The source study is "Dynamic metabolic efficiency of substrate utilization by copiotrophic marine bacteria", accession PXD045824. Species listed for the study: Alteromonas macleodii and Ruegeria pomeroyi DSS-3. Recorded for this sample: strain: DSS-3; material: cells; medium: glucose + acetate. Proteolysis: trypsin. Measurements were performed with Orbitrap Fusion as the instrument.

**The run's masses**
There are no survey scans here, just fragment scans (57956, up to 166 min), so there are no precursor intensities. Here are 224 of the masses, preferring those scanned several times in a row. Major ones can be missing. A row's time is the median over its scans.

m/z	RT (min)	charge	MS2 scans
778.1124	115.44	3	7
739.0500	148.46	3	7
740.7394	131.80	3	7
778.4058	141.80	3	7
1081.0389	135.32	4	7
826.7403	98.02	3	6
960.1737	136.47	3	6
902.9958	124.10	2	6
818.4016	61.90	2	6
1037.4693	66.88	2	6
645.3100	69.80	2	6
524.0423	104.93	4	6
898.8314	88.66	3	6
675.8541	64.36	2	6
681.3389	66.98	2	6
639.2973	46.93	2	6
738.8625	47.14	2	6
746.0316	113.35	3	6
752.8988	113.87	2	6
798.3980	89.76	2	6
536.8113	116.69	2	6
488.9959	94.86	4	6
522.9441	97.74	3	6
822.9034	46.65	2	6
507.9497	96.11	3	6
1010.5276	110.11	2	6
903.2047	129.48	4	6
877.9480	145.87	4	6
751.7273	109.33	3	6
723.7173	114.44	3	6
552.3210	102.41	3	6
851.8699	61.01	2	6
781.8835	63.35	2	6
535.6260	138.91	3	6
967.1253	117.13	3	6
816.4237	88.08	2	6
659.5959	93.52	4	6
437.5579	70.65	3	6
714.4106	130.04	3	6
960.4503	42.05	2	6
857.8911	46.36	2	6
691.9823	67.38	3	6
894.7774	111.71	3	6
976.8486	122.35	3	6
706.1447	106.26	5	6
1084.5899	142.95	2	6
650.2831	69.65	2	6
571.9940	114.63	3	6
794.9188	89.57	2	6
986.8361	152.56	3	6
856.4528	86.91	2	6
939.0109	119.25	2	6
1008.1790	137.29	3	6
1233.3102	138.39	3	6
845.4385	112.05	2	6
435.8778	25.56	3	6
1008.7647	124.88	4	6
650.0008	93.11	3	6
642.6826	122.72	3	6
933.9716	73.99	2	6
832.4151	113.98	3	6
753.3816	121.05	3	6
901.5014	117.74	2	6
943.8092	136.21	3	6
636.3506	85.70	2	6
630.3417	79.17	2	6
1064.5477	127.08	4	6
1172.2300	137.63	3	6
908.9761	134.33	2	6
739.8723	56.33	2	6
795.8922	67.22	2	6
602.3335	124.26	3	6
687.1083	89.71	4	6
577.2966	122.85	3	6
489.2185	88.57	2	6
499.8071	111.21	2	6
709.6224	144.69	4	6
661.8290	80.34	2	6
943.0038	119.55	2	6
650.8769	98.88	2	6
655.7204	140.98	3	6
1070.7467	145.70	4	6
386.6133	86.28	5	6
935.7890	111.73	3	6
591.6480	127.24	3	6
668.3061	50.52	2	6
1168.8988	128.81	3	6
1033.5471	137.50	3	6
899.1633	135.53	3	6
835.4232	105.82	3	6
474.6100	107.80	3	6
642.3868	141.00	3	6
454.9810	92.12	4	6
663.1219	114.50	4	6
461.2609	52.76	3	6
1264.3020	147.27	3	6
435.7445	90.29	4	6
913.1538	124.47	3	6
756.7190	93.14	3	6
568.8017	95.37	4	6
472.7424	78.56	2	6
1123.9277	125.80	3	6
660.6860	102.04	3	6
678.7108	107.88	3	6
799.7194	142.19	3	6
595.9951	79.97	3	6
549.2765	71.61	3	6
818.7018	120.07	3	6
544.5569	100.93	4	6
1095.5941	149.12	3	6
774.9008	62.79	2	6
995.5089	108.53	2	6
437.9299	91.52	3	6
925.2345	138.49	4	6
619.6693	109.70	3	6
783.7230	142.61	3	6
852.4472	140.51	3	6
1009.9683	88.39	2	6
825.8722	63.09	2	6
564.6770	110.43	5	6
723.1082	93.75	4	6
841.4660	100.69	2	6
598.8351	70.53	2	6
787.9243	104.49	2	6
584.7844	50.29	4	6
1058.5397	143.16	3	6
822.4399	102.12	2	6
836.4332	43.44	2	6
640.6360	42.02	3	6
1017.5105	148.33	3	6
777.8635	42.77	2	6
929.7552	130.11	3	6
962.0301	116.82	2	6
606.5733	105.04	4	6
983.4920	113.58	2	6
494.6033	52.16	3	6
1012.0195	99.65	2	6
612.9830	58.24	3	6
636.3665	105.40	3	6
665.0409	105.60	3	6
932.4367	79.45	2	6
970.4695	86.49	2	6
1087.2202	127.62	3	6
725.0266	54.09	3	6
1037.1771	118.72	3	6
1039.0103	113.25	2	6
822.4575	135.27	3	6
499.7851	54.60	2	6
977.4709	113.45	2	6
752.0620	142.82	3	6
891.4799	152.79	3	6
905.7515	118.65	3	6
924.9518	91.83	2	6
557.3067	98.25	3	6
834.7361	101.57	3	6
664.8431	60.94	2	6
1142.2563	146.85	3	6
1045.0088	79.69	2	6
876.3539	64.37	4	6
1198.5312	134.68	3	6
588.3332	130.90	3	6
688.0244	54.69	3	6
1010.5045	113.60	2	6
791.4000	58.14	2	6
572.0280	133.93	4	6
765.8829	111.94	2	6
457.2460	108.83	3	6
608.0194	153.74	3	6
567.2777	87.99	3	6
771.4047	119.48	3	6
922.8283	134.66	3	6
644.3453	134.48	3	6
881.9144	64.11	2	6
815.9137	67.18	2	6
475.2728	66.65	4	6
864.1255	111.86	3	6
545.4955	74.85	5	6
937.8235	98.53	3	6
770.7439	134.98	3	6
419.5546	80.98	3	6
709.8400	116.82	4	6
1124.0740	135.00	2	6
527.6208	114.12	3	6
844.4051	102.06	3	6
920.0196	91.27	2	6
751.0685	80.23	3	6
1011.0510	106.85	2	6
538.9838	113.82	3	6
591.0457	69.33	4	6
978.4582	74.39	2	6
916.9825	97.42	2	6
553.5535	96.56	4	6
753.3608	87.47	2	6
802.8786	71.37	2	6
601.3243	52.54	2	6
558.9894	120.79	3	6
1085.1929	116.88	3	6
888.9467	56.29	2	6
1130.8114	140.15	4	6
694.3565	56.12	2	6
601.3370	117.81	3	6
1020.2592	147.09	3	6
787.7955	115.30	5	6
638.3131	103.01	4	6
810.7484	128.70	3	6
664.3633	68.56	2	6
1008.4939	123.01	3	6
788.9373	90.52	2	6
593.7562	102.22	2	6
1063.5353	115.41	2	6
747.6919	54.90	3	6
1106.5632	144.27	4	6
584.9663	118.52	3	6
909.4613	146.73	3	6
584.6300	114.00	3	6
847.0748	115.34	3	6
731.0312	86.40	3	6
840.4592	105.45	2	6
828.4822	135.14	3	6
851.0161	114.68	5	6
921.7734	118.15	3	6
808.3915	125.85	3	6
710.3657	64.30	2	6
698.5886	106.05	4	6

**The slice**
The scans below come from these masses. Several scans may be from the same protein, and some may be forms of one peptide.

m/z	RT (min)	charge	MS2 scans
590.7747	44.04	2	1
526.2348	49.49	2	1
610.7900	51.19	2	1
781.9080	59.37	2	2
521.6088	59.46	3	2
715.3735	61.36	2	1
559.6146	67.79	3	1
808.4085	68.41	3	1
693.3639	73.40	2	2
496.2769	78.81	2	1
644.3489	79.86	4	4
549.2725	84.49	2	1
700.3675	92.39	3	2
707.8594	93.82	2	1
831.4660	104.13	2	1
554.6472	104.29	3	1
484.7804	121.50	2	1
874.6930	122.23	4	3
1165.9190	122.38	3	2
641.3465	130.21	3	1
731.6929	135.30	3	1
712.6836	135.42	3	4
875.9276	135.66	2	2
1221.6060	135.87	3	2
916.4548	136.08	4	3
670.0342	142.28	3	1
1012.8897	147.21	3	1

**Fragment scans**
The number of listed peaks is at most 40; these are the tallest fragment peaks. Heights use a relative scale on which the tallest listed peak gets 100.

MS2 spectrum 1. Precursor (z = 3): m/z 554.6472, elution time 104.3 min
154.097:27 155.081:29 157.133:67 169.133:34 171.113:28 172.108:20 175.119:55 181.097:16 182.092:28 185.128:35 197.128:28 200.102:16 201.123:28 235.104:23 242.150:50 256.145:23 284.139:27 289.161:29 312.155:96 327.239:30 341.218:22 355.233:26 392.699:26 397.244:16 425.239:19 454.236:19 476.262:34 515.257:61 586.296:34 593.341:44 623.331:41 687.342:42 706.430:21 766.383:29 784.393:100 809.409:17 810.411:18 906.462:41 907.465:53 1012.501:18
Best match: ALGLVPVDLPTAPENR
Assignment confidence: 99%
Source protein: Aminotransferase (SPO2589, Q5LQA4)
Interpreted peaks: a2 = 157.133; int(VP-CO) = 169.133; int(LG) = 171.113; y1 = 175.119; b2 = 185.128; int(VP) = 197.128; b3 = 242.150; y2 = 289.161; int(PVD) = 312.155; a4 = 327.239; b4 = 355.233; y7^2+ = 392.699; int(PVDL) = 425.239; y4 = 515.257; y5 = 586.296; y6 = 687.342; y7-H2O = 766.383; y7 = 784.393; y9 = 1012.501
Another precursor seems to contribute: QAPWFGPFR [z=2] - b2 = 200.102; y4 = 476.262; y5 = 623.331; y6 = 809.409; y7 = 906.462

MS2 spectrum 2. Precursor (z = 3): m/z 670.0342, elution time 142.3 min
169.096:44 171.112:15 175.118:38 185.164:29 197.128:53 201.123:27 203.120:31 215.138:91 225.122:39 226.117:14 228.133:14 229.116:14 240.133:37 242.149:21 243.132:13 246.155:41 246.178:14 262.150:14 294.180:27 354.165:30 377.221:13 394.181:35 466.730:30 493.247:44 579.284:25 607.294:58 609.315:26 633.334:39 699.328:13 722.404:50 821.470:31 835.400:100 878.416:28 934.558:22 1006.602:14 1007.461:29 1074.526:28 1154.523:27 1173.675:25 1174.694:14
Best match: HGQAVNLDPAALVLDTVFK
Assignment confidence: 99%
Source protein: DNA polymerase III, delta prime subunit, putative (SPO2741, Q5LPV8)
Interpreted peaks: int(PA) = 169.096; int(AV) = 171.112; y3^2+ = 197.128; int(TV) = 201.123; int(NL) = 228.133; int(LD) = 229.116; int(PAA) = 240.133; y2 = 294.180; b4 = 394.181; b9^2+ = 466.730; b5 = 493.247; b6 = 607.294; y5 = 609.315; y6 = 722.404; y7 = 821.470; b8 = 835.400; y8 = 934.558; b11 = 1074.526; y11 = 1173.675
Another precursor seems to contribute: EIELEDKFENMGAQMVK [z=3] - b2 = 243.132; y2 = 246.178; y3 = 377.221; y6 = 633.334; y8 = 878.416; y9 = 1007.461; y10 = 1154.523

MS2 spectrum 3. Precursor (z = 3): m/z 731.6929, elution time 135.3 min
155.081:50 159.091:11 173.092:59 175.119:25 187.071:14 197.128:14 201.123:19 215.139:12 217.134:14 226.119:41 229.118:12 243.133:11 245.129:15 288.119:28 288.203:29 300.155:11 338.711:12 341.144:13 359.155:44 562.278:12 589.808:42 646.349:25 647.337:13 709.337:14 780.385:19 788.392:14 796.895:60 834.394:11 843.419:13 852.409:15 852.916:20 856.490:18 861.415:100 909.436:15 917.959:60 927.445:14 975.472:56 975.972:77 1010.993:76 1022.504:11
Best match: ATADIEEGLDRLEAFMQARG
Assignment confidence: 99%
Source protein: Aminotransferase (SPO2589, Q5LQA4)
Interpreted peaks: b2-H2O = 155.081; b2 = 173.092; int(AD) = 187.071; int(DI-CO) = 201.123; int(IE-CO) = 215.139; b3-H2O = 226.119; int(DI) = 229.118; int(IE) = 243.133; int(TAD) = 288.119; int(ADI) = 300.155; b4-H2O = 341.144; b4 = 359.155; y5 = 562.278; y10^2+ = 589.808; y6 = 709.337; y7 = 780.385; y14^2+ = 796.895; y15-H2O^2+ = 852.409; y15-H2O^2+ 13C = 852.916; y15^2+ = 861.415; y16^2+ = 917.959; y17^2+ = 975.472; y17^2+ 13C = 975.972; y18^2+ = 1010.993; y9 = 1022.504

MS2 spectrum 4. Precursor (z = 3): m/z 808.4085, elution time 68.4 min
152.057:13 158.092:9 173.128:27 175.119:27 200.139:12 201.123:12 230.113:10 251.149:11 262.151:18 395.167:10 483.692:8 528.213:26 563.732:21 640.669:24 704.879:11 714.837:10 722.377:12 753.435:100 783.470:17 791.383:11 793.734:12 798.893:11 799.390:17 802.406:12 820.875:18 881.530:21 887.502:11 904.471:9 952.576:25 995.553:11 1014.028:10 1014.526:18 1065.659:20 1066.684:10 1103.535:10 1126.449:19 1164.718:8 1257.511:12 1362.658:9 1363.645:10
Best match: TVSSEPREEGAERPDELPLVGR
Assignment confidence: 60%
Source protein: DNA-binding transcriptional regulator NtrC (ntrC, Q5LRN8), if the peptide is right
Interpreted peaks: y1-NH3 = 158.092; a2 = 173.128; y1 = 175.119; b2 = 201.123; y13^2+ = 704.879; b13^2+ = 714.837; y7 = 783.470; p-H2O^3+ = 802.406; b15^2+ = 820.875; y9 = 995.553; y20-NH3^2+ = 1103.535

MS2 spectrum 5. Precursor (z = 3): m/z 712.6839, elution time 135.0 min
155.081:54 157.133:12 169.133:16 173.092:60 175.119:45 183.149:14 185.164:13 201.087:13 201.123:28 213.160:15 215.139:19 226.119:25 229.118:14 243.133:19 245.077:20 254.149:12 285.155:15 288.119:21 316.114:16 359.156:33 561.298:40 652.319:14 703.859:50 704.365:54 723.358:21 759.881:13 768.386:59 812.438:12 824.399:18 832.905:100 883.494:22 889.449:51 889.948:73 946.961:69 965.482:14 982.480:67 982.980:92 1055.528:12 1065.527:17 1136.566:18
Compared with scan 3, the neutral mass is about 57.03 Da lighter. Shared peaks include scan 3's b2 and b4. Moved by the same mass, divided by the ion's charge: that scan's y6 to 652.319 (y5 here), y7 to 723.358 (y6 here), y9 to 965.482 (y8 here), y10^2+ to 561.298 (y9^2+ here), y14^2+ to 768.386 (y13^2+ here).
Best match: ATADIEEGLDRLEAFMQAR
Assignment confidence: 99%
Source protein: Aminotransferase (SPO2589, Q5LQA4)
Interpreted peaks: b2-H2O = 155.081; b2 = 173.092; y1 = 175.119; int(EA) = 201.087; int(DI-CO) = 201.123; int(IE-CO) = 215.139; b3-H2O = 226.119; int(DI) = 229.118; int(IE) = 243.133; int(TAD) = 288.119; int(EEG) = 316.114; b4 = 359.156; y9^2+ = 561.298; y5 = 652.319; y12^2+ = 703.859; y12^2+ 13C = 704.365; y6 = 723.358; y13^2+ = 768.386; y14-NH3^2+ = 824.399; y14^2+ = 832.905; y15^2+ = 889.449; y15^2+ 13C = 889.948; y16^2+ = 946.961; y8 = 965.482; y17^2+ = 982.480; y17^2+ 13C = 982.980

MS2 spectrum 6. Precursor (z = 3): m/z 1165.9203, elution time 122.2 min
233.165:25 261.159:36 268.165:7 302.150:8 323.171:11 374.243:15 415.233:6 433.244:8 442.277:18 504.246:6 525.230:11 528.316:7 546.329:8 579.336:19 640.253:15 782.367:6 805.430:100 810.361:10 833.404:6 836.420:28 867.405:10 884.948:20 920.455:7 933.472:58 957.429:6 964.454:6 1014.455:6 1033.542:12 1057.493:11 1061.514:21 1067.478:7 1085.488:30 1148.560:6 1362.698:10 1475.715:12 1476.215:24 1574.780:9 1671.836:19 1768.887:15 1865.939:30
Best match: FLLATPPQSDDGLFGAPPPPDTLDIDPEHPVAR
Assignment confidence: 90%
Source protein: DNA polymerase III, delta prime subunit, putative (SPO2741, Q5LPV8)
Interpreted peaks: a2 = 233.165; b2 = 261.159; int(PVA) = 268.165; int(PPQ) = 323.171; b3 = 374.243; y4 = 442.277; int(PPPPD) = 504.246; int(PPQSD) = 525.230; b5-H2O = 528.316; b5 = 546.329; y5 = 579.336; int(PPQSDD) = 640.253; y7 = 805.430; y15^2+ = 836.420; y16^2+ = 884.948; y8 = 920.455; y17^2+ = 933.472; y9 = 1033.542; y10 = 1148.560; y12 = 1362.698; y28^2+ = 1475.715; y28^2+ 13C = 1476.215; y14 = 1574.780; y15 = 1671.836; y16 = 1768.887; y17 = 1865.939

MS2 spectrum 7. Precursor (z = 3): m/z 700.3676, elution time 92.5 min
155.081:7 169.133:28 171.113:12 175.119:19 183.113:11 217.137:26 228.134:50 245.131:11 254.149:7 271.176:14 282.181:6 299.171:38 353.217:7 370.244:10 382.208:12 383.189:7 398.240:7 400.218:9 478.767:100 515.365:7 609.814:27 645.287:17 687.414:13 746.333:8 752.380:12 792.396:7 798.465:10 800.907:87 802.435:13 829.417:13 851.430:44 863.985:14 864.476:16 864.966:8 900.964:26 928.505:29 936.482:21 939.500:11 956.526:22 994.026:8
Best match: AGVAVTPGLDFDPERGAGTLR
Assignment confidence: 90%
Source protein: Aminotransferase (SPO2589, Q5LQA4)
Interpreted peaks: int(PG) = 155.081; int(VA) = 171.113; y1 = 175.119; b3 = 228.134; y2-NH3 = 271.176; b4 = 299.171; a5 = 370.244; int(PGLD) = 383.189; b5 = 398.240; y9^2+ = 478.767; y11^2+ = 609.814; int(PGLDFD) = 645.287; y14^2+ = 752.380; y15-NH3^2+ = 792.396; y15^2+ = 800.907; y16^2+ = 851.430; y17^2+ = 900.964; y18^2+ = 936.482; y9-NH3 = 939.500; y9 = 956.526

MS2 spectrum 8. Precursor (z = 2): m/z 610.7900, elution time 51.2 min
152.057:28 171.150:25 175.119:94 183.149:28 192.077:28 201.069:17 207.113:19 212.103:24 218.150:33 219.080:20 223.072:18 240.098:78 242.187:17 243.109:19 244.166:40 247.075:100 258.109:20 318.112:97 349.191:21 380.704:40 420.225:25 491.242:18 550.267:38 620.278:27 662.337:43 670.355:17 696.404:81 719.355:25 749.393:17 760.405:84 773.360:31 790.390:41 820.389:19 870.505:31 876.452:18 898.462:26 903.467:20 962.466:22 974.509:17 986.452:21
Best match: MDALQNQAMAK
Assignment confidence: 99%
Source protein: DnaK suppressor protein, putative (SPO2248, Q5LR81)
Interpreted peaks: y2 = 218.150; a2 = 219.080; b2 = 247.075; b3 = 318.112; y3 = 349.191; y4 = 420.225; y7-NH3 = 773.360; y7 = 790.390; y8 = 903.467; y9 = 974.509

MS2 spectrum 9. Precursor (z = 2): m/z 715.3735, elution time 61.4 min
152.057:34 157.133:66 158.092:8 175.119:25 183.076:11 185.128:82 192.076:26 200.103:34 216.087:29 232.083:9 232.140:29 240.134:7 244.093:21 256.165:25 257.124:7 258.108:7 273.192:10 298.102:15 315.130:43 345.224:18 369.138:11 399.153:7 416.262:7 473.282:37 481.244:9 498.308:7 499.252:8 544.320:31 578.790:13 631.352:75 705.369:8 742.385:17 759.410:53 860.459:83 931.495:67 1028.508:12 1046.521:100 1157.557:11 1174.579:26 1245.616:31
Best match: ALAQDATQSAGALGR
Assignment confidence: 99%
Source protein: Transcriptional regulator, AsnC family (SPO1368, Q5LTP5)
Interpreted peaks: a2 = 157.133; y1-NH3 = 158.092; y1 = 175.119; b2 = 185.128; int(AQ) = 200.103; y2 = 232.140; int(QD) = 244.093; b3 = 256.165; int(AQD) = 315.130; y3 = 345.224; y4 = 416.262; y5 = 473.282; b5-H2O = 481.244; b5 = 499.252; y6 = 544.320; y12-H2O^2+ = 578.790; y7 = 631.352; y8-NH3 = 742.385; y8 = 759.410; y9 = 860.459; y10 = 931.495; y11-H2O = 1028.508; y11 = 1046.521; y12-NH3 = 1157.557; y12 = 1174.579; y13 = 1245.616

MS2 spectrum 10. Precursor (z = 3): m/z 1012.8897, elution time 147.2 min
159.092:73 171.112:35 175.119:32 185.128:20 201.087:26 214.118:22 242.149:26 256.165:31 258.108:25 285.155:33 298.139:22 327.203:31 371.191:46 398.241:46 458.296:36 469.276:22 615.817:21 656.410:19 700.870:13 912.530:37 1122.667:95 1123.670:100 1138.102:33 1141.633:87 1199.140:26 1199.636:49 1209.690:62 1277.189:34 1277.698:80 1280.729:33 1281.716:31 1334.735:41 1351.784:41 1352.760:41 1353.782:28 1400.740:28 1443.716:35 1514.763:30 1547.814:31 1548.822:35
Best match: VAAEIGTPEVLIEEMVSDAVAELLIGVIR
Assignment confidence: 50%
Source protein: Acyl-CoA synthetase, putative (SPOA0287, Q5LKU2), if the peptide is right
Interpreted peaks: b2 = 171.112; y1 = 175.119; b3 = 242.149; b4 = 371.191; y24^2+ = 1277.189; y24^2+ 13C = 1277.698

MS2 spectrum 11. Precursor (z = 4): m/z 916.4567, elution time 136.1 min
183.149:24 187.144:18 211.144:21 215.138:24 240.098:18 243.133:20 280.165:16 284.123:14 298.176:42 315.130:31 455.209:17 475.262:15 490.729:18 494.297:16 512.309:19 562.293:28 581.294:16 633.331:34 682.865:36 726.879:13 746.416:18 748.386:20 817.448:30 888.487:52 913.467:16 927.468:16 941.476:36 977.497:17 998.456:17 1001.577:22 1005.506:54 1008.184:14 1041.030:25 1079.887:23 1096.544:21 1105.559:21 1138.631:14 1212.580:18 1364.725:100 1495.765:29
Best match: LTPLSPADMQSALEQAGAGTEVMPEHLAALASGSVGR
Assignment confidence: 90%
Source protein: DNA polymerase III, delta prime subunit, putative (SPO2741, Q5LPV8)
Interpreted peaks: int(PL-CO) = 183.149; a2 = 187.144; int(PL) = 211.144; b2 = 215.138; int(LE) = 243.133; int(PLS-H2O) = 280.165; int(PAD) = 284.123; int(PLS) = 298.176; y5 = 475.262; b5-H2O = 494.297; b5 = 512.309; y6 = 562.293; int(PLSPAD) = 581.294; y7 = 633.331; y14^2+ = 682.865; y8 = 746.416; y15^2+ = 748.386; y9 = 817.448; y10 = 888.487; y19^2+ = 941.476; y11 = 1001.577; y21^2+ = 1005.506; y22^2+ = 1041.030; y23-NH3^2+ = 1096.544; y12 = 1138.631; b12 = 1212.580; y14 = 1364.725; y15 = 1495.765

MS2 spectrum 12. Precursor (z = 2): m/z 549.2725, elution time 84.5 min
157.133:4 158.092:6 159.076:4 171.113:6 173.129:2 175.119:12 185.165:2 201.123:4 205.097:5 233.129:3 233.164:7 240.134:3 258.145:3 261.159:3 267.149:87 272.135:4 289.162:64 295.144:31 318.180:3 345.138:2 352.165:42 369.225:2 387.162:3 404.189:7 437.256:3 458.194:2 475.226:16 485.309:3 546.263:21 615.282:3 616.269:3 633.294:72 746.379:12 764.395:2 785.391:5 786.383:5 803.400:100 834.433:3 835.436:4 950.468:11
Best match: FFGLSAADGGR
Assignment confidence: 99%
Source protein: DNA polymerase III, delta prime subunit, putative (SPO2741, Q5LPV8)
Interpreted peaks: y1-NH3 = 158.092; int(SA) = 159.076; int(GL) = 171.113; int(LS-CO) = 173.129; y1 = 175.119; int(LS) = 201.123; int(FG) = 205.097; int(GLS-H2O) = 240.134; int(GLS) = 258.145; a2 = 267.149; y3-NH3 = 272.135; y3 = 289.162; b2 = 295.144; int(FGL) = 318.180; int(SAAD) = 345.138; b3 = 352.165; y4-NH3 = 387.162; y4 = 404.189; y5 = 475.226; y6 = 546.263; y7-H2O = 615.282; y7-NH3 = 616.269; y7 = 633.294; y8 = 746.379; y9-H2O = 785.391; y9 = 803.400; y10 = 950.468

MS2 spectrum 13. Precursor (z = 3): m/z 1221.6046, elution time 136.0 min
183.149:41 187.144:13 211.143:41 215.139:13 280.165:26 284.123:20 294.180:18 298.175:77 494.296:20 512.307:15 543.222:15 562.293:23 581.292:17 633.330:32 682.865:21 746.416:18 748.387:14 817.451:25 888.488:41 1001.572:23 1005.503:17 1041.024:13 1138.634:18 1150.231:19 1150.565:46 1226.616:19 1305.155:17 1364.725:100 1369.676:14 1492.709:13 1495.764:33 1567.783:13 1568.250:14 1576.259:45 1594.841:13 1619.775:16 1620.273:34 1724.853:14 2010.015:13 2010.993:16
The same neutral mass as scan 11, in a different charge state and at about the same time. Shared peaks include that scan's y11, y12, y14, y14^2+, y15, y15^2+, y21^2+ and y22^2+.
Best match: LTPLSPADMQSALEQAGAGTEVMPEHLAALASGSVGR
Assignment confidence: 90%
Source protein: DNA polymerase III, delta prime subunit, putative (SPO2741, Q5LPV8)
Interpreted peaks: int(PL-CO) = 183.149; a2 = 187.144; int(PL) = 211.143; b2 = 215.139; int(PLS-H2O) = 280.165; int(PAD) = 284.123; b3-H2O = 294.180; int(PLS) = 298.175; b5-H2O = 494.296; b5 = 512.307; int(PADMQ) = 543.222; y6 = 562.293; int(PLSPAD) = 581.292; y7 = 633.330; y14^2+ = 682.865; y8 = 746.416; y15^2+ = 748.387; y9 = 817.451; y10 = 888.488; y11 = 1001.572; y21^2+ = 1005.503; y22^2+ = 1041.024; y12 = 1138.634; y35^3+ = 1150.231; y35^3+ 13C = 1150.565; y27^2+ = 1305.155; y14 = 1364.725; y15 = 1495.764; y32^2+ = 1576.259; y16 = 1594.841; y33^2+ = 1619.775; y33^2+ 13C = 1620.273; y35^2+ = 1724.853; y21 = 2010.015

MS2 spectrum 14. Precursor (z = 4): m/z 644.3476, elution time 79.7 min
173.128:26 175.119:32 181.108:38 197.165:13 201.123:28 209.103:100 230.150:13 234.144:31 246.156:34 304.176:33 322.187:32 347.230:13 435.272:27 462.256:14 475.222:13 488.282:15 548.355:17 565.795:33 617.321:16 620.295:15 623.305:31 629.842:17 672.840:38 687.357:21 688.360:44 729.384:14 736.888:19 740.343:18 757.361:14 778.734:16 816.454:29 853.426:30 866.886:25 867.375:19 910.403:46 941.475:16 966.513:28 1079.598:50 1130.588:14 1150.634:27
Best match: not identified

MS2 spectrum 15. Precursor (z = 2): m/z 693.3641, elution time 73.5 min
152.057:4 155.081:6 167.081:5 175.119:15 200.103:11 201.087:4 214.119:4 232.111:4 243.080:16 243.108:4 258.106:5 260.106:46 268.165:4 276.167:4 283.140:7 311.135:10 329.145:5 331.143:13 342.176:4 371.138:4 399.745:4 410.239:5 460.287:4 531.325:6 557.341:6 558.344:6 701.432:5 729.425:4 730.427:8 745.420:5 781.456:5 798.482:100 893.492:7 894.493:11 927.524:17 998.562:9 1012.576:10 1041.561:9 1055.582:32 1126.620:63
Best match: MQAGAEPGLAAITR
Assignment confidence: 99%
Source protein: DNA polymerase III, delta prime subunit, putative (SPO2741, Q5LPV8)
Interpreted peaks: int(PG) = 155.081; y1 = 175.119; int(QA) = 200.103; int(AE) = 201.087; a2 = 232.111; b2-NH3 = 243.080; int(GAE) = 258.106; b2 = 260.106; int(PGL) = 268.165; y2 = 276.167; int(AGAE) = 329.145; b3 = 331.143; b4-NH3 = 371.138; y8^2+ = 399.745; int(PGLAA) = 410.239; y4 = 460.287; y5 = 531.325; y7 = 701.432; y8-NH3 = 781.456; y8 = 798.482; y9 = 927.524; y10 = 998.562; y11 = 1055.582; y12 = 1126.620

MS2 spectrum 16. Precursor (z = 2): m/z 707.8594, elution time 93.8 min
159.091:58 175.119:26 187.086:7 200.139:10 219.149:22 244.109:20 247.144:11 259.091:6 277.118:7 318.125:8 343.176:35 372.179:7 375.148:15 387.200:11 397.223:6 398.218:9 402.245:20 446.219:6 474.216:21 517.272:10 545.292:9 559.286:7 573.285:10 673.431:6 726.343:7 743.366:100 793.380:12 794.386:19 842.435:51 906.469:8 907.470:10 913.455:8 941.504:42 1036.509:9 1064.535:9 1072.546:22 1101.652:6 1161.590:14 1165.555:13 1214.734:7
Best match: VGWMVVPEDQVR
Assignment confidence: 99%
Source protein: Aminotransferase (SPO2589, Q5LQA4)
Interpreted peaks: imm W = 159.091; y1 = 175.119; int(GW) = 244.109; int(WM) = 318.125; b3 = 343.176; int(GWM) = 375.148; y3 = 402.245; a4 = 446.219; b4 = 474.216; y4 = 517.272; a5 = 545.292; b5 = 573.285; y6-NH3 = 726.343; y6 = 743.366; y7 = 842.435; y8 = 941.504; y9 = 1072.546

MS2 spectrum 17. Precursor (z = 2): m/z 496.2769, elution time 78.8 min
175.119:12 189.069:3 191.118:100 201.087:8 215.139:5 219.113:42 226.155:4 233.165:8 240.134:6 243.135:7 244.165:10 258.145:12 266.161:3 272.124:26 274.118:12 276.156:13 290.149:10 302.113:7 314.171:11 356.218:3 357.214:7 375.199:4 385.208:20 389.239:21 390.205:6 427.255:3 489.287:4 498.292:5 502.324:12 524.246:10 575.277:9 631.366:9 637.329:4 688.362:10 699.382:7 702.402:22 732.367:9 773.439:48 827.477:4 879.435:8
Best match: AFAAEILEK
Assignment confidence: 99%
Source protein: Aminotransferase (SPO2589, Q5LQA4)
Interpreted peaks: a2 = 191.118; int(AE) = 201.087; int(EI-CO) = 215.139; b2 = 219.113; int(EI) = 243.135; y2-H2O = 258.145; int(AAE) = 272.124; y2 = 276.156; b3 = 290.149; int(AEI) = 314.171; int(EIL) = 356.218; int(AAEI) = 385.208; y3 = 389.239; int(AEIL) = 427.255; y4 = 502.324; y5 = 631.366; y6 = 702.402; y7 = 773.439

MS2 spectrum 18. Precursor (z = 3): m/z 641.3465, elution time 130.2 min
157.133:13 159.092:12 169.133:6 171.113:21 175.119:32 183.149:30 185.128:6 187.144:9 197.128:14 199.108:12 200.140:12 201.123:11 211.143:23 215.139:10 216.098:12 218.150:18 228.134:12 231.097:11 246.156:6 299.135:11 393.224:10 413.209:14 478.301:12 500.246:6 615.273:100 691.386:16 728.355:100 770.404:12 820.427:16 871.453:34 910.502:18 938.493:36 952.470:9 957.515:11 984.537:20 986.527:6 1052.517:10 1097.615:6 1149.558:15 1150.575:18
Best match: ERVDDIPLLTEYFLAK
Assignment confidence: 99%
Source protein: DNA-binding transcriptional regulator NtrC (ntrC, Q5LRN8)
Interpreted peaks: int(LA-CO) = 157.133; int(IP-CO) = 183.149; int(LA) = 185.128; int(LT-CO) = 187.144; int(LT-H2O) = 197.128; y2-H2O = 200.140; y2-NH3 = 201.123; int(IP) = 211.143; int(LT) = 215.139; y2 = 218.150; int(TE) = 231.097; b5-H2O^2+ = 299.135; b7^2+ = 413.209; y4 = 478.301; b4 = 500.246; b5 = 615.273; b6 = 728.355; y6 = 770.404; y7 = 871.453; a8 = 910.502; b8 = 938.493; y8 = 984.537; y9 = 1097.615
Another precursor seems to contribute: TNTIGAVIPTMENAIFAR [z=3] - y1 = 175.119; b2 = 216.098; y2 = 246.156; y3 = 393.224; y6 = 691.386; y7 = 820.427; y9 = 1052.517

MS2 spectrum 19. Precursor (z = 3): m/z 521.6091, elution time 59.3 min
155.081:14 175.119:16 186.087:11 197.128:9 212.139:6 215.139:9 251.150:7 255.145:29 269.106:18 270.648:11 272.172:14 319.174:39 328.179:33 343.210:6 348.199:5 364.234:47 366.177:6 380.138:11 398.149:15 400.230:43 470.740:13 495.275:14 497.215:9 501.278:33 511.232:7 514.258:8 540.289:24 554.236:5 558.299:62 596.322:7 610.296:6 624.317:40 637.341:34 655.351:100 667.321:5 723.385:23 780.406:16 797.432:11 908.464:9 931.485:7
Best match: IIHMEVGQPGTGAPR
Assignment confidence: 99%
Source protein: Aminotransferase (SPO2589, Q5LQA4)
Interpreted peaks: int(PG) = 155.081; y1 = 175.119; int(GQ) = 186.087; int(IH) = 251.150; y2-NH3 = 255.145; int(HM) = 269.106; y6-H2O^2+ = 270.648; y2 = 272.172; y7-H2O^2+ = 319.174; y7^2+ = 328.179; y3 = 343.210; b3 = 364.234; int(HME-H2O) = 380.138; int(HME) = 398.149; y4 = 400.230; b4 = 495.275; int(HMEV) = 497.215; y5 = 501.278; int(IHME) = 511.232; y6-H2O = 540.289; y6 = 558.299; a5 = 596.322; b5 = 624.317; y7-H2O = 637.341; y7 = 655.351; b6 = 723.385; b7 = 780.406; b8 = 908.464

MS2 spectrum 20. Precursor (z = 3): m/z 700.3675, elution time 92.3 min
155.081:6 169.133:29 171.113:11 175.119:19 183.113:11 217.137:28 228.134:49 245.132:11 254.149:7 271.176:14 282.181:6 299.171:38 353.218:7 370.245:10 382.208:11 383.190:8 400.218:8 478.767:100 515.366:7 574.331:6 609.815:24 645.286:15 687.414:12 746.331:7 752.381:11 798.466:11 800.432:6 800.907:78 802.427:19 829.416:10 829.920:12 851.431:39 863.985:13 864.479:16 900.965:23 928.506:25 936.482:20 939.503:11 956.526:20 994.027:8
The same precursor as scan 7 and at about the same time. The peaks in common include scan 7's y9, y9^2+, y11^2+, y14^2+, y15^2+, y16^2+, y17^2+ and y18^2+.
Best match: AGVAVTPGLDFDPERGAGTLR
Assignment confidence: 90%
Source protein: Aminotransferase (SPO2589, Q5LQA4)
Interpreted peaks: int(PG) = 155.081; int(VA) = 171.113; y1 = 175.119; b3 = 228.134; y2-NH3 = 271.176; b4 = 299.171; int(PGLD) = 383.190; y9^2+ = 478.767; y6 = 574.331; y11^2+ = 609.815; int(PGLDFD) = 645.286; y14^2+ = 752.381; y15^2+ = 800.907; y16^2+ = 851.431; y17^2+ = 900.965; y18^2+ = 936.482; y9-NH3 = 939.503; y9 = 956.526

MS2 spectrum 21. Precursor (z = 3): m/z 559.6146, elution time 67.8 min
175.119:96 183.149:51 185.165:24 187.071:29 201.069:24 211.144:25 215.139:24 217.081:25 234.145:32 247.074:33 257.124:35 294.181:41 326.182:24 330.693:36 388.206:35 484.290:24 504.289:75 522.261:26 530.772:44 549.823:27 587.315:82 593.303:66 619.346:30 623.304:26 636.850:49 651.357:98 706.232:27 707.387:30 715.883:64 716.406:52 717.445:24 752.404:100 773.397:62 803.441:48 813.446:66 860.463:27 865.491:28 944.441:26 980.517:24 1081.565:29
Best match: MDGTVLVADDDRTIR
Assignment confidence: 99%
Source protein: DNA-binding transcriptional regulator NtrC (ntrC, Q5LRN8)
Interpreted peaks: y1 = 175.119; b2 = 247.074; y5^2+ = 330.693; y6^2+ = 388.206; y9-NH3^2+ = 522.261; y9^2+ = 530.772; y10^2+ = 587.315; y11^2+ = 636.850; y13^2+ = 715.883; y14^2+ = 773.397; y8-NH3 = 944.441
Another precursor seems to contribute: KVGQALTDLTFSNKR [z=3] - b5 = 484.290; y4 = 504.289; y5 = 651.357; y6 = 752.404; b8 = 813.446; y7 = 865.491; y8 = 980.517; y9 = 1081.565

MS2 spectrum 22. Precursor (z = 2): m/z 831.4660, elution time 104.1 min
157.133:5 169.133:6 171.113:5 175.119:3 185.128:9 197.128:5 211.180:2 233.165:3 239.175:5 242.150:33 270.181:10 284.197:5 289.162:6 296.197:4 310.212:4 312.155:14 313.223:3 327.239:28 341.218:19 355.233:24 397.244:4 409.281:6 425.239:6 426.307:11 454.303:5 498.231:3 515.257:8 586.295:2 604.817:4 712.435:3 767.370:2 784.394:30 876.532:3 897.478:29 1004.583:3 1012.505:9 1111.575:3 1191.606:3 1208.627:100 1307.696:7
Same neutral mass as scan 1, in a different charge state and at about the same time. Recurring here: that scan's b3, b4, y1, y2, y4, y5, y7 and y9.
Best match: ALGLVPVDLPTAPENR
Assignment confidence: 99%
Source protein: Aminotransferase (SPO2589, Q5LQA4)
Interpreted peaks: a2 = 157.133; int(VP-CO) = 169.133; int(LG) = 171.113; y1 = 175.119; b2 = 185.128; int(VP) = 197.128; b3 = 242.150; int(GLV) = 270.181; int(LGL) = 284.197; y2 = 289.162; int(VPV) = 296.197; int(LVP) = 310.212; int(PVD) = 312.155; a4 = 327.239; b4 = 355.233; int(LVPV) = 409.281; int(PVDL) = 425.239; a5 = 426.307; b5 = 454.303; y4-NH3 = 498.231; y4 = 515.257; y5 = 586.295; y11^2+ = 604.817; y7-NH3 = 767.370; y7 = 784.394; y8 = 897.478; y9 = 1012.505; y10 = 1111.575; y11-NH3 = 1191.606; y11 = 1208.627; y12 = 1307.696

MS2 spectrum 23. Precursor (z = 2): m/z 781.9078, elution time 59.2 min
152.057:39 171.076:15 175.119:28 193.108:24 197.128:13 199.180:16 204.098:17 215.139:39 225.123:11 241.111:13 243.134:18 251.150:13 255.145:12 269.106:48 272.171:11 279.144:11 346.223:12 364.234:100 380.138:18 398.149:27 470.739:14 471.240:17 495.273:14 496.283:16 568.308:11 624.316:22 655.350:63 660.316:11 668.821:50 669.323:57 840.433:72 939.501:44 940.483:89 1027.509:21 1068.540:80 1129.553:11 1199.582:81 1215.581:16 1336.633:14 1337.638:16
Same neutral mass as scan 19, in a different charge state and at about the same time. Shared peaks include scan 19's b3, b4, b5, y1, y2 and y7.
Best match: IIHMEVGQPGTGAPR
Assignment confidence: 99%
Source protein: Aminotransferase (SPO2589, Q5LQA4)
Interpreted peaks: y1 = 175.119; a2 = 199.180; int(HM-CO) = 241.111; int(IH) = 251.150; y2-NH3 = 255.145; int(HM) = 269.106; y2 = 272.171; b3-H2O = 346.223; b3 = 364.234; int(HME-H2O) = 380.138; int(HME) = 398.149; b4 = 495.273; b5 = 624.316; y7 = 655.350; y13-NH3^2+ = 660.316; y13^2+ = 668.821; y13^2+ 13C = 669.323; y9 = 840.433; y10 = 939.501; y11 = 1068.540; y12 = 1199.582; y13 = 1336.633; y13 13C = 1337.638

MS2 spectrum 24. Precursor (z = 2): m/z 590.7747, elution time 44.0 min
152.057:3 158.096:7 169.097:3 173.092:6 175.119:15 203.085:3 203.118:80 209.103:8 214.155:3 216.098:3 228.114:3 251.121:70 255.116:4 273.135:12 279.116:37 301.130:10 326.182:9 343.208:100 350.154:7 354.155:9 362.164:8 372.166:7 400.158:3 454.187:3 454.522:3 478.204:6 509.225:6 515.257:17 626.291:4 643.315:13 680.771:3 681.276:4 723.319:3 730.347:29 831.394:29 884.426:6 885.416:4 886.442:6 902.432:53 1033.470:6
Best match: FMATSQGDPAR
Assignment confidence: 99%
Source protein: DNA-binding transcriptional regulator NtrC (ntrC, Q5LRN8)
Interpreted peaks: int(PA) = 169.097; int(AT) = 173.092; y1 = 175.119; int(MA) = 203.085; int(SQ) = 216.098; a2 = 251.121; b2 = 279.116; y3-NH3 = 326.182; y3 = 343.208; b3 = 350.154; y5 = 515.257; y6-NH3 = 626.291; y6 = 643.315; b7 = 723.319; y7 = 730.347; y8 = 831.394; y9-H2O = 884.426; y9 = 902.432; y10 = 1033.470

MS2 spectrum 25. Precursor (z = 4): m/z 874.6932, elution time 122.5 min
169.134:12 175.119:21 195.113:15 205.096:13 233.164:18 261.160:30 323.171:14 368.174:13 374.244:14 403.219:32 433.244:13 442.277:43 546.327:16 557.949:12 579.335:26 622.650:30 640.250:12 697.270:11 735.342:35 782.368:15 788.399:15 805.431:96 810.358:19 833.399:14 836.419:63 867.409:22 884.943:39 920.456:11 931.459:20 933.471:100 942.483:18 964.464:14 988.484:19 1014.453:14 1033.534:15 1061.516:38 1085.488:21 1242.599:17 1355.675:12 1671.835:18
The same neutral mass as scan 6, in a different charge state and at about the same time. The peaks in common include that scan's y5, y7, y8, y9, y15, y15^2+, y16^2+ and y17^2+.
Best match: FLLATPPQSDDGLFGAPPPPDTLDIDPEHPVAR
Assignment confidence: 90%
Source protein: DNA polymerase III, delta prime subunit, putative (SPO2741, Q5LPV8)
Interpreted peaks: y1 = 175.119; int(PP) = 195.113; int(FG) = 205.096; a2 = 233.164; b2 = 261.160; int(PPQ) = 323.171; b3 = 374.244; y7^2+ = 403.219; y4 = 442.277; b5 = 546.327; y15^3+ = 557.949; y5 = 579.335; y17^3+ = 622.650; y7-NH3 = 788.399; y7 = 805.431; y15^2+ = 836.419; y16^2+ = 884.943; y8 = 920.456; y17^2+ = 933.471; y9 = 1033.534; b12 = 1242.599; b13 = 1355.675; y15 = 1671.835

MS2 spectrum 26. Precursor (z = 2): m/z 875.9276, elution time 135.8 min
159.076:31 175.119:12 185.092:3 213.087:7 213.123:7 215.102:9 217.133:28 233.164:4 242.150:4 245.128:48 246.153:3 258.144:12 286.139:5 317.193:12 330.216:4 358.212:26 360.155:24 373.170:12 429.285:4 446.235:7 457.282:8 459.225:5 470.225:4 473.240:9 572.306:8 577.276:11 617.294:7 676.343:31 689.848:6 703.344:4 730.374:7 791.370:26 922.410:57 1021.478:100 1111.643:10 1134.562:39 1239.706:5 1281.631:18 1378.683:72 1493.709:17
Best match: SAVDPFIVMDVMEAAR
Assignment confidence: 99%
Source protein: Aminotransferase (SPO2589, Q5LQA4)
Interpreted peaks: b2 = 159.076; y1 = 175.119; int(DP-CO) = 185.092; int(DP) = 213.087; int(VD) = 215.102; int(PF-CO) = 217.133; int(PF) = 245.128; y2 = 246.153; b3 = 258.144; int(AVD) = 286.139; y3 = 317.193; int(PFI) = 358.212; int(DPF) = 360.155; b4 = 373.170; y4 = 446.235; int(PFIV) = 457.282; int(VDPF) = 459.225; b5 = 470.225; int(DPFI) = 473.240; y5 = 577.276; b6 = 617.294; y6 = 676.343; y12^2+ = 689.848; int(PFIVMD) = 703.344; b7 = 730.374; y7 = 791.370; y8 = 922.410; y9 = 1021.478; y10 = 1134.562; y11 = 1281.631; y12 = 1378.683; y13 = 1493.709

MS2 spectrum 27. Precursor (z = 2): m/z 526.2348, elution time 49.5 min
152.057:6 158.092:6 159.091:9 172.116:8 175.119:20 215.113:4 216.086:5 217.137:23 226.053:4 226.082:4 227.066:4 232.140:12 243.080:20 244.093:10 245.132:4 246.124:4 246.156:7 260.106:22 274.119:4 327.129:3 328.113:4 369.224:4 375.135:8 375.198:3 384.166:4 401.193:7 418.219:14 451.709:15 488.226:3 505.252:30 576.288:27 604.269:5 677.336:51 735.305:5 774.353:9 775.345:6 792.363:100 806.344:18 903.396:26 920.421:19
Best match: MQDTASWGR
Assignment confidence: 99%
Source protein: DNA polymerase III, delta prime subunit, putative (SPO2741, Q5LPV8)
Interpreted peaks: y1-NH3 = 158.092; imm W = 159.091; y1 = 175.119; y2-NH3 = 215.113; y2 = 232.140; b2-NH3 = 243.080; int(QD) = 244.093; int(SW-CO) = 246.124; b2 = 260.106; int(SW) = 274.119; b3 = 375.135; y3-NH3 = 401.193; y3 = 418.219; y8-H2O^2+ = 451.709; y4-NH3 = 488.226; y4 = 505.252; y5 = 576.288; y6 = 677.336; y7-H2O = 774.353; y7 = 792.363; y8-NH3 = 903.396; y8 = 920.421
Another precursor seems to contribute: MIAMNDEAR [z=2] - b2 = 245.132; y2 = 246.156; y3 = 375.198; y5 = 604.269; y6 = 735.305; y7 = 806.344

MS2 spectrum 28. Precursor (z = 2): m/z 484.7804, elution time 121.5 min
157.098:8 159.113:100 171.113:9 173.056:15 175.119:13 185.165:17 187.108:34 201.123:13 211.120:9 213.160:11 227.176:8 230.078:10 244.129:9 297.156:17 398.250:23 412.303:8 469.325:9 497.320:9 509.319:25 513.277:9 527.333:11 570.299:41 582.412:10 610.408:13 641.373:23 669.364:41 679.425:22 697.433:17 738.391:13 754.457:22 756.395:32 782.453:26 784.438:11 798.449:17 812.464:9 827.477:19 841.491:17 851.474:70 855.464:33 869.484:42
Best match: LGVPAADVAR
Assignment confidence: 45%
Source protein: Acyl-CoA synthetase, putative (SPOA0287, Q5LKU2), if the peptide is right
Interpreted peaks: b2 = 171.113; y1 = 175.119; y5-H2O = 513.277; y8 = 798.449; y9 = 855.464

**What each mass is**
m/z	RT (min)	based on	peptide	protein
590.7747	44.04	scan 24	FMATSQGDPAR	ntrC
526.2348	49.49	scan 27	MQDTASWGR	DNA polymerase III, delta prime subunit, putative (Q5LPV8)
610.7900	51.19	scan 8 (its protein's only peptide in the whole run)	MDALQNQAMAK	DnaK suppressor protein, putative (Q5LR81) (rests on one peptide)
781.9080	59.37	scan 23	IIHMEVGQPGTGAPR	Aminotransferase (Q5LQA4)
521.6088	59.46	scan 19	IIHMEVGQPGTGAPR	Aminotransferase (Q5LQA4)
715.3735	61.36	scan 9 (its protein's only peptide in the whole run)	ALAQDATQSAGALGR	Transcriptional regulator, AsnC family (Q5LTP5) (rests on one peptide)
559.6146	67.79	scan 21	MDGTVLVADDDRTIR	ntrC
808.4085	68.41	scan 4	TVSSEPREEGAERPDELPLVGR (uncertain)	ntrC, if the peptide is right
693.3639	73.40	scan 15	MQAGAEPGLAAITR	DNA polymerase III, delta prime subunit, putative (Q5LPV8)
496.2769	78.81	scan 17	AFAAEILEK	Aminotransferase (Q5LQA4)
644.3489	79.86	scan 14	not assigned	-
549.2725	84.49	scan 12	FFGLSAADGGR	DNA polymerase III, delta prime subunit, putative (Q5LPV8)
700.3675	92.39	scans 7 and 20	AGVAVTPGLDFDPERGAGTLR	Aminotransferase (Q5LQA4)
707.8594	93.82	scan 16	VGWMVVPEDQVR	Aminotransferase (Q5LQA4)
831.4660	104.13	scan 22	ALGLVPVDLPTAPENR	Aminotransferase (Q5LQA4)
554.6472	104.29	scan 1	ALGLVPVDLPTAPENR	Aminotransferase (Q5LQA4)
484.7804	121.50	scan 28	LGVPAADVAR (only a guess)	Acyl-CoA synthetase, putative (Q5LKU2), if the peptide is right
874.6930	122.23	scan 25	FLLATPPQSDDGLFGAPPPPDTLDIDPEHPVAR	DNA polymerase III, delta prime subunit, putative (Q5LPV8)
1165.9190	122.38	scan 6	FLLATPPQSDDGLFGAPPPPDTLDIDPEHPVAR	DNA polymerase III, delta prime subunit, putative (Q5LPV8)
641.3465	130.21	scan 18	ERVDDIPLLTEYFLAK	ntrC
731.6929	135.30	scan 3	ATADIEEGLDRLEAFMQARG	Aminotransferase (Q5LQA4)
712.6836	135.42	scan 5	ATADIEEGLDRLEAFMQAR	Aminotransferase (Q5LQA4)
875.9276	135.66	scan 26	SAVDPFIVMDVMEAAR	Aminotransferase (Q5LQA4)
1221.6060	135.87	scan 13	LTPLSPADMQSALEQAGAGTEVMPEHLAALASGSVGR	DNA polymerase III, delta prime subunit, putative (Q5LPV8)
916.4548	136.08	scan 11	LTPLSPADMQSALEQAGAGTEVMPEHLAALASGSVGR	DNA polymerase III, delta prime subunit, putative (Q5LPV8)
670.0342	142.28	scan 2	HGQAVNLDPAALVLDTVFK	DNA polymerase III, delta prime subunit, putative (Q5LPV8)
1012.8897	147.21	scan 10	VAAEIGTPEVLIEEMVSDAVAELLIGVIR (only a guess)	Acyl-CoA synthetase, putative (Q5LKU2), if the peptide is right

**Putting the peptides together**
- Scans 1, 3, 5, 7, 16, 17, 19, 20, 22, 23 and 26: 8 peptides of Aminotransferase (SPO2589, Q5LQA4). These scans cover residues 15-30, 39-53, 140-155, 245-256, 335-364 and 370-389 of its 389 residues.
- Scans 2, 6, 11, 12, 13, 15, 25 and 27: 6 peptides of DNA polymerase III, delta prime subunit, putative (SPO2741, Q5LPV8). These scans cover residues 66-98, 100-113, 136-146, 201-237 and 346-373 of its 373 residues.
- Scans 18, 21 and 24: 3 peptides of DNA-binding transcriptional regulator NtrC (ntrC, Q5LRN8). These scans cover residues 1-15, 250-260 and 287-302 of its 457 residues. Scan 4 may belong here too.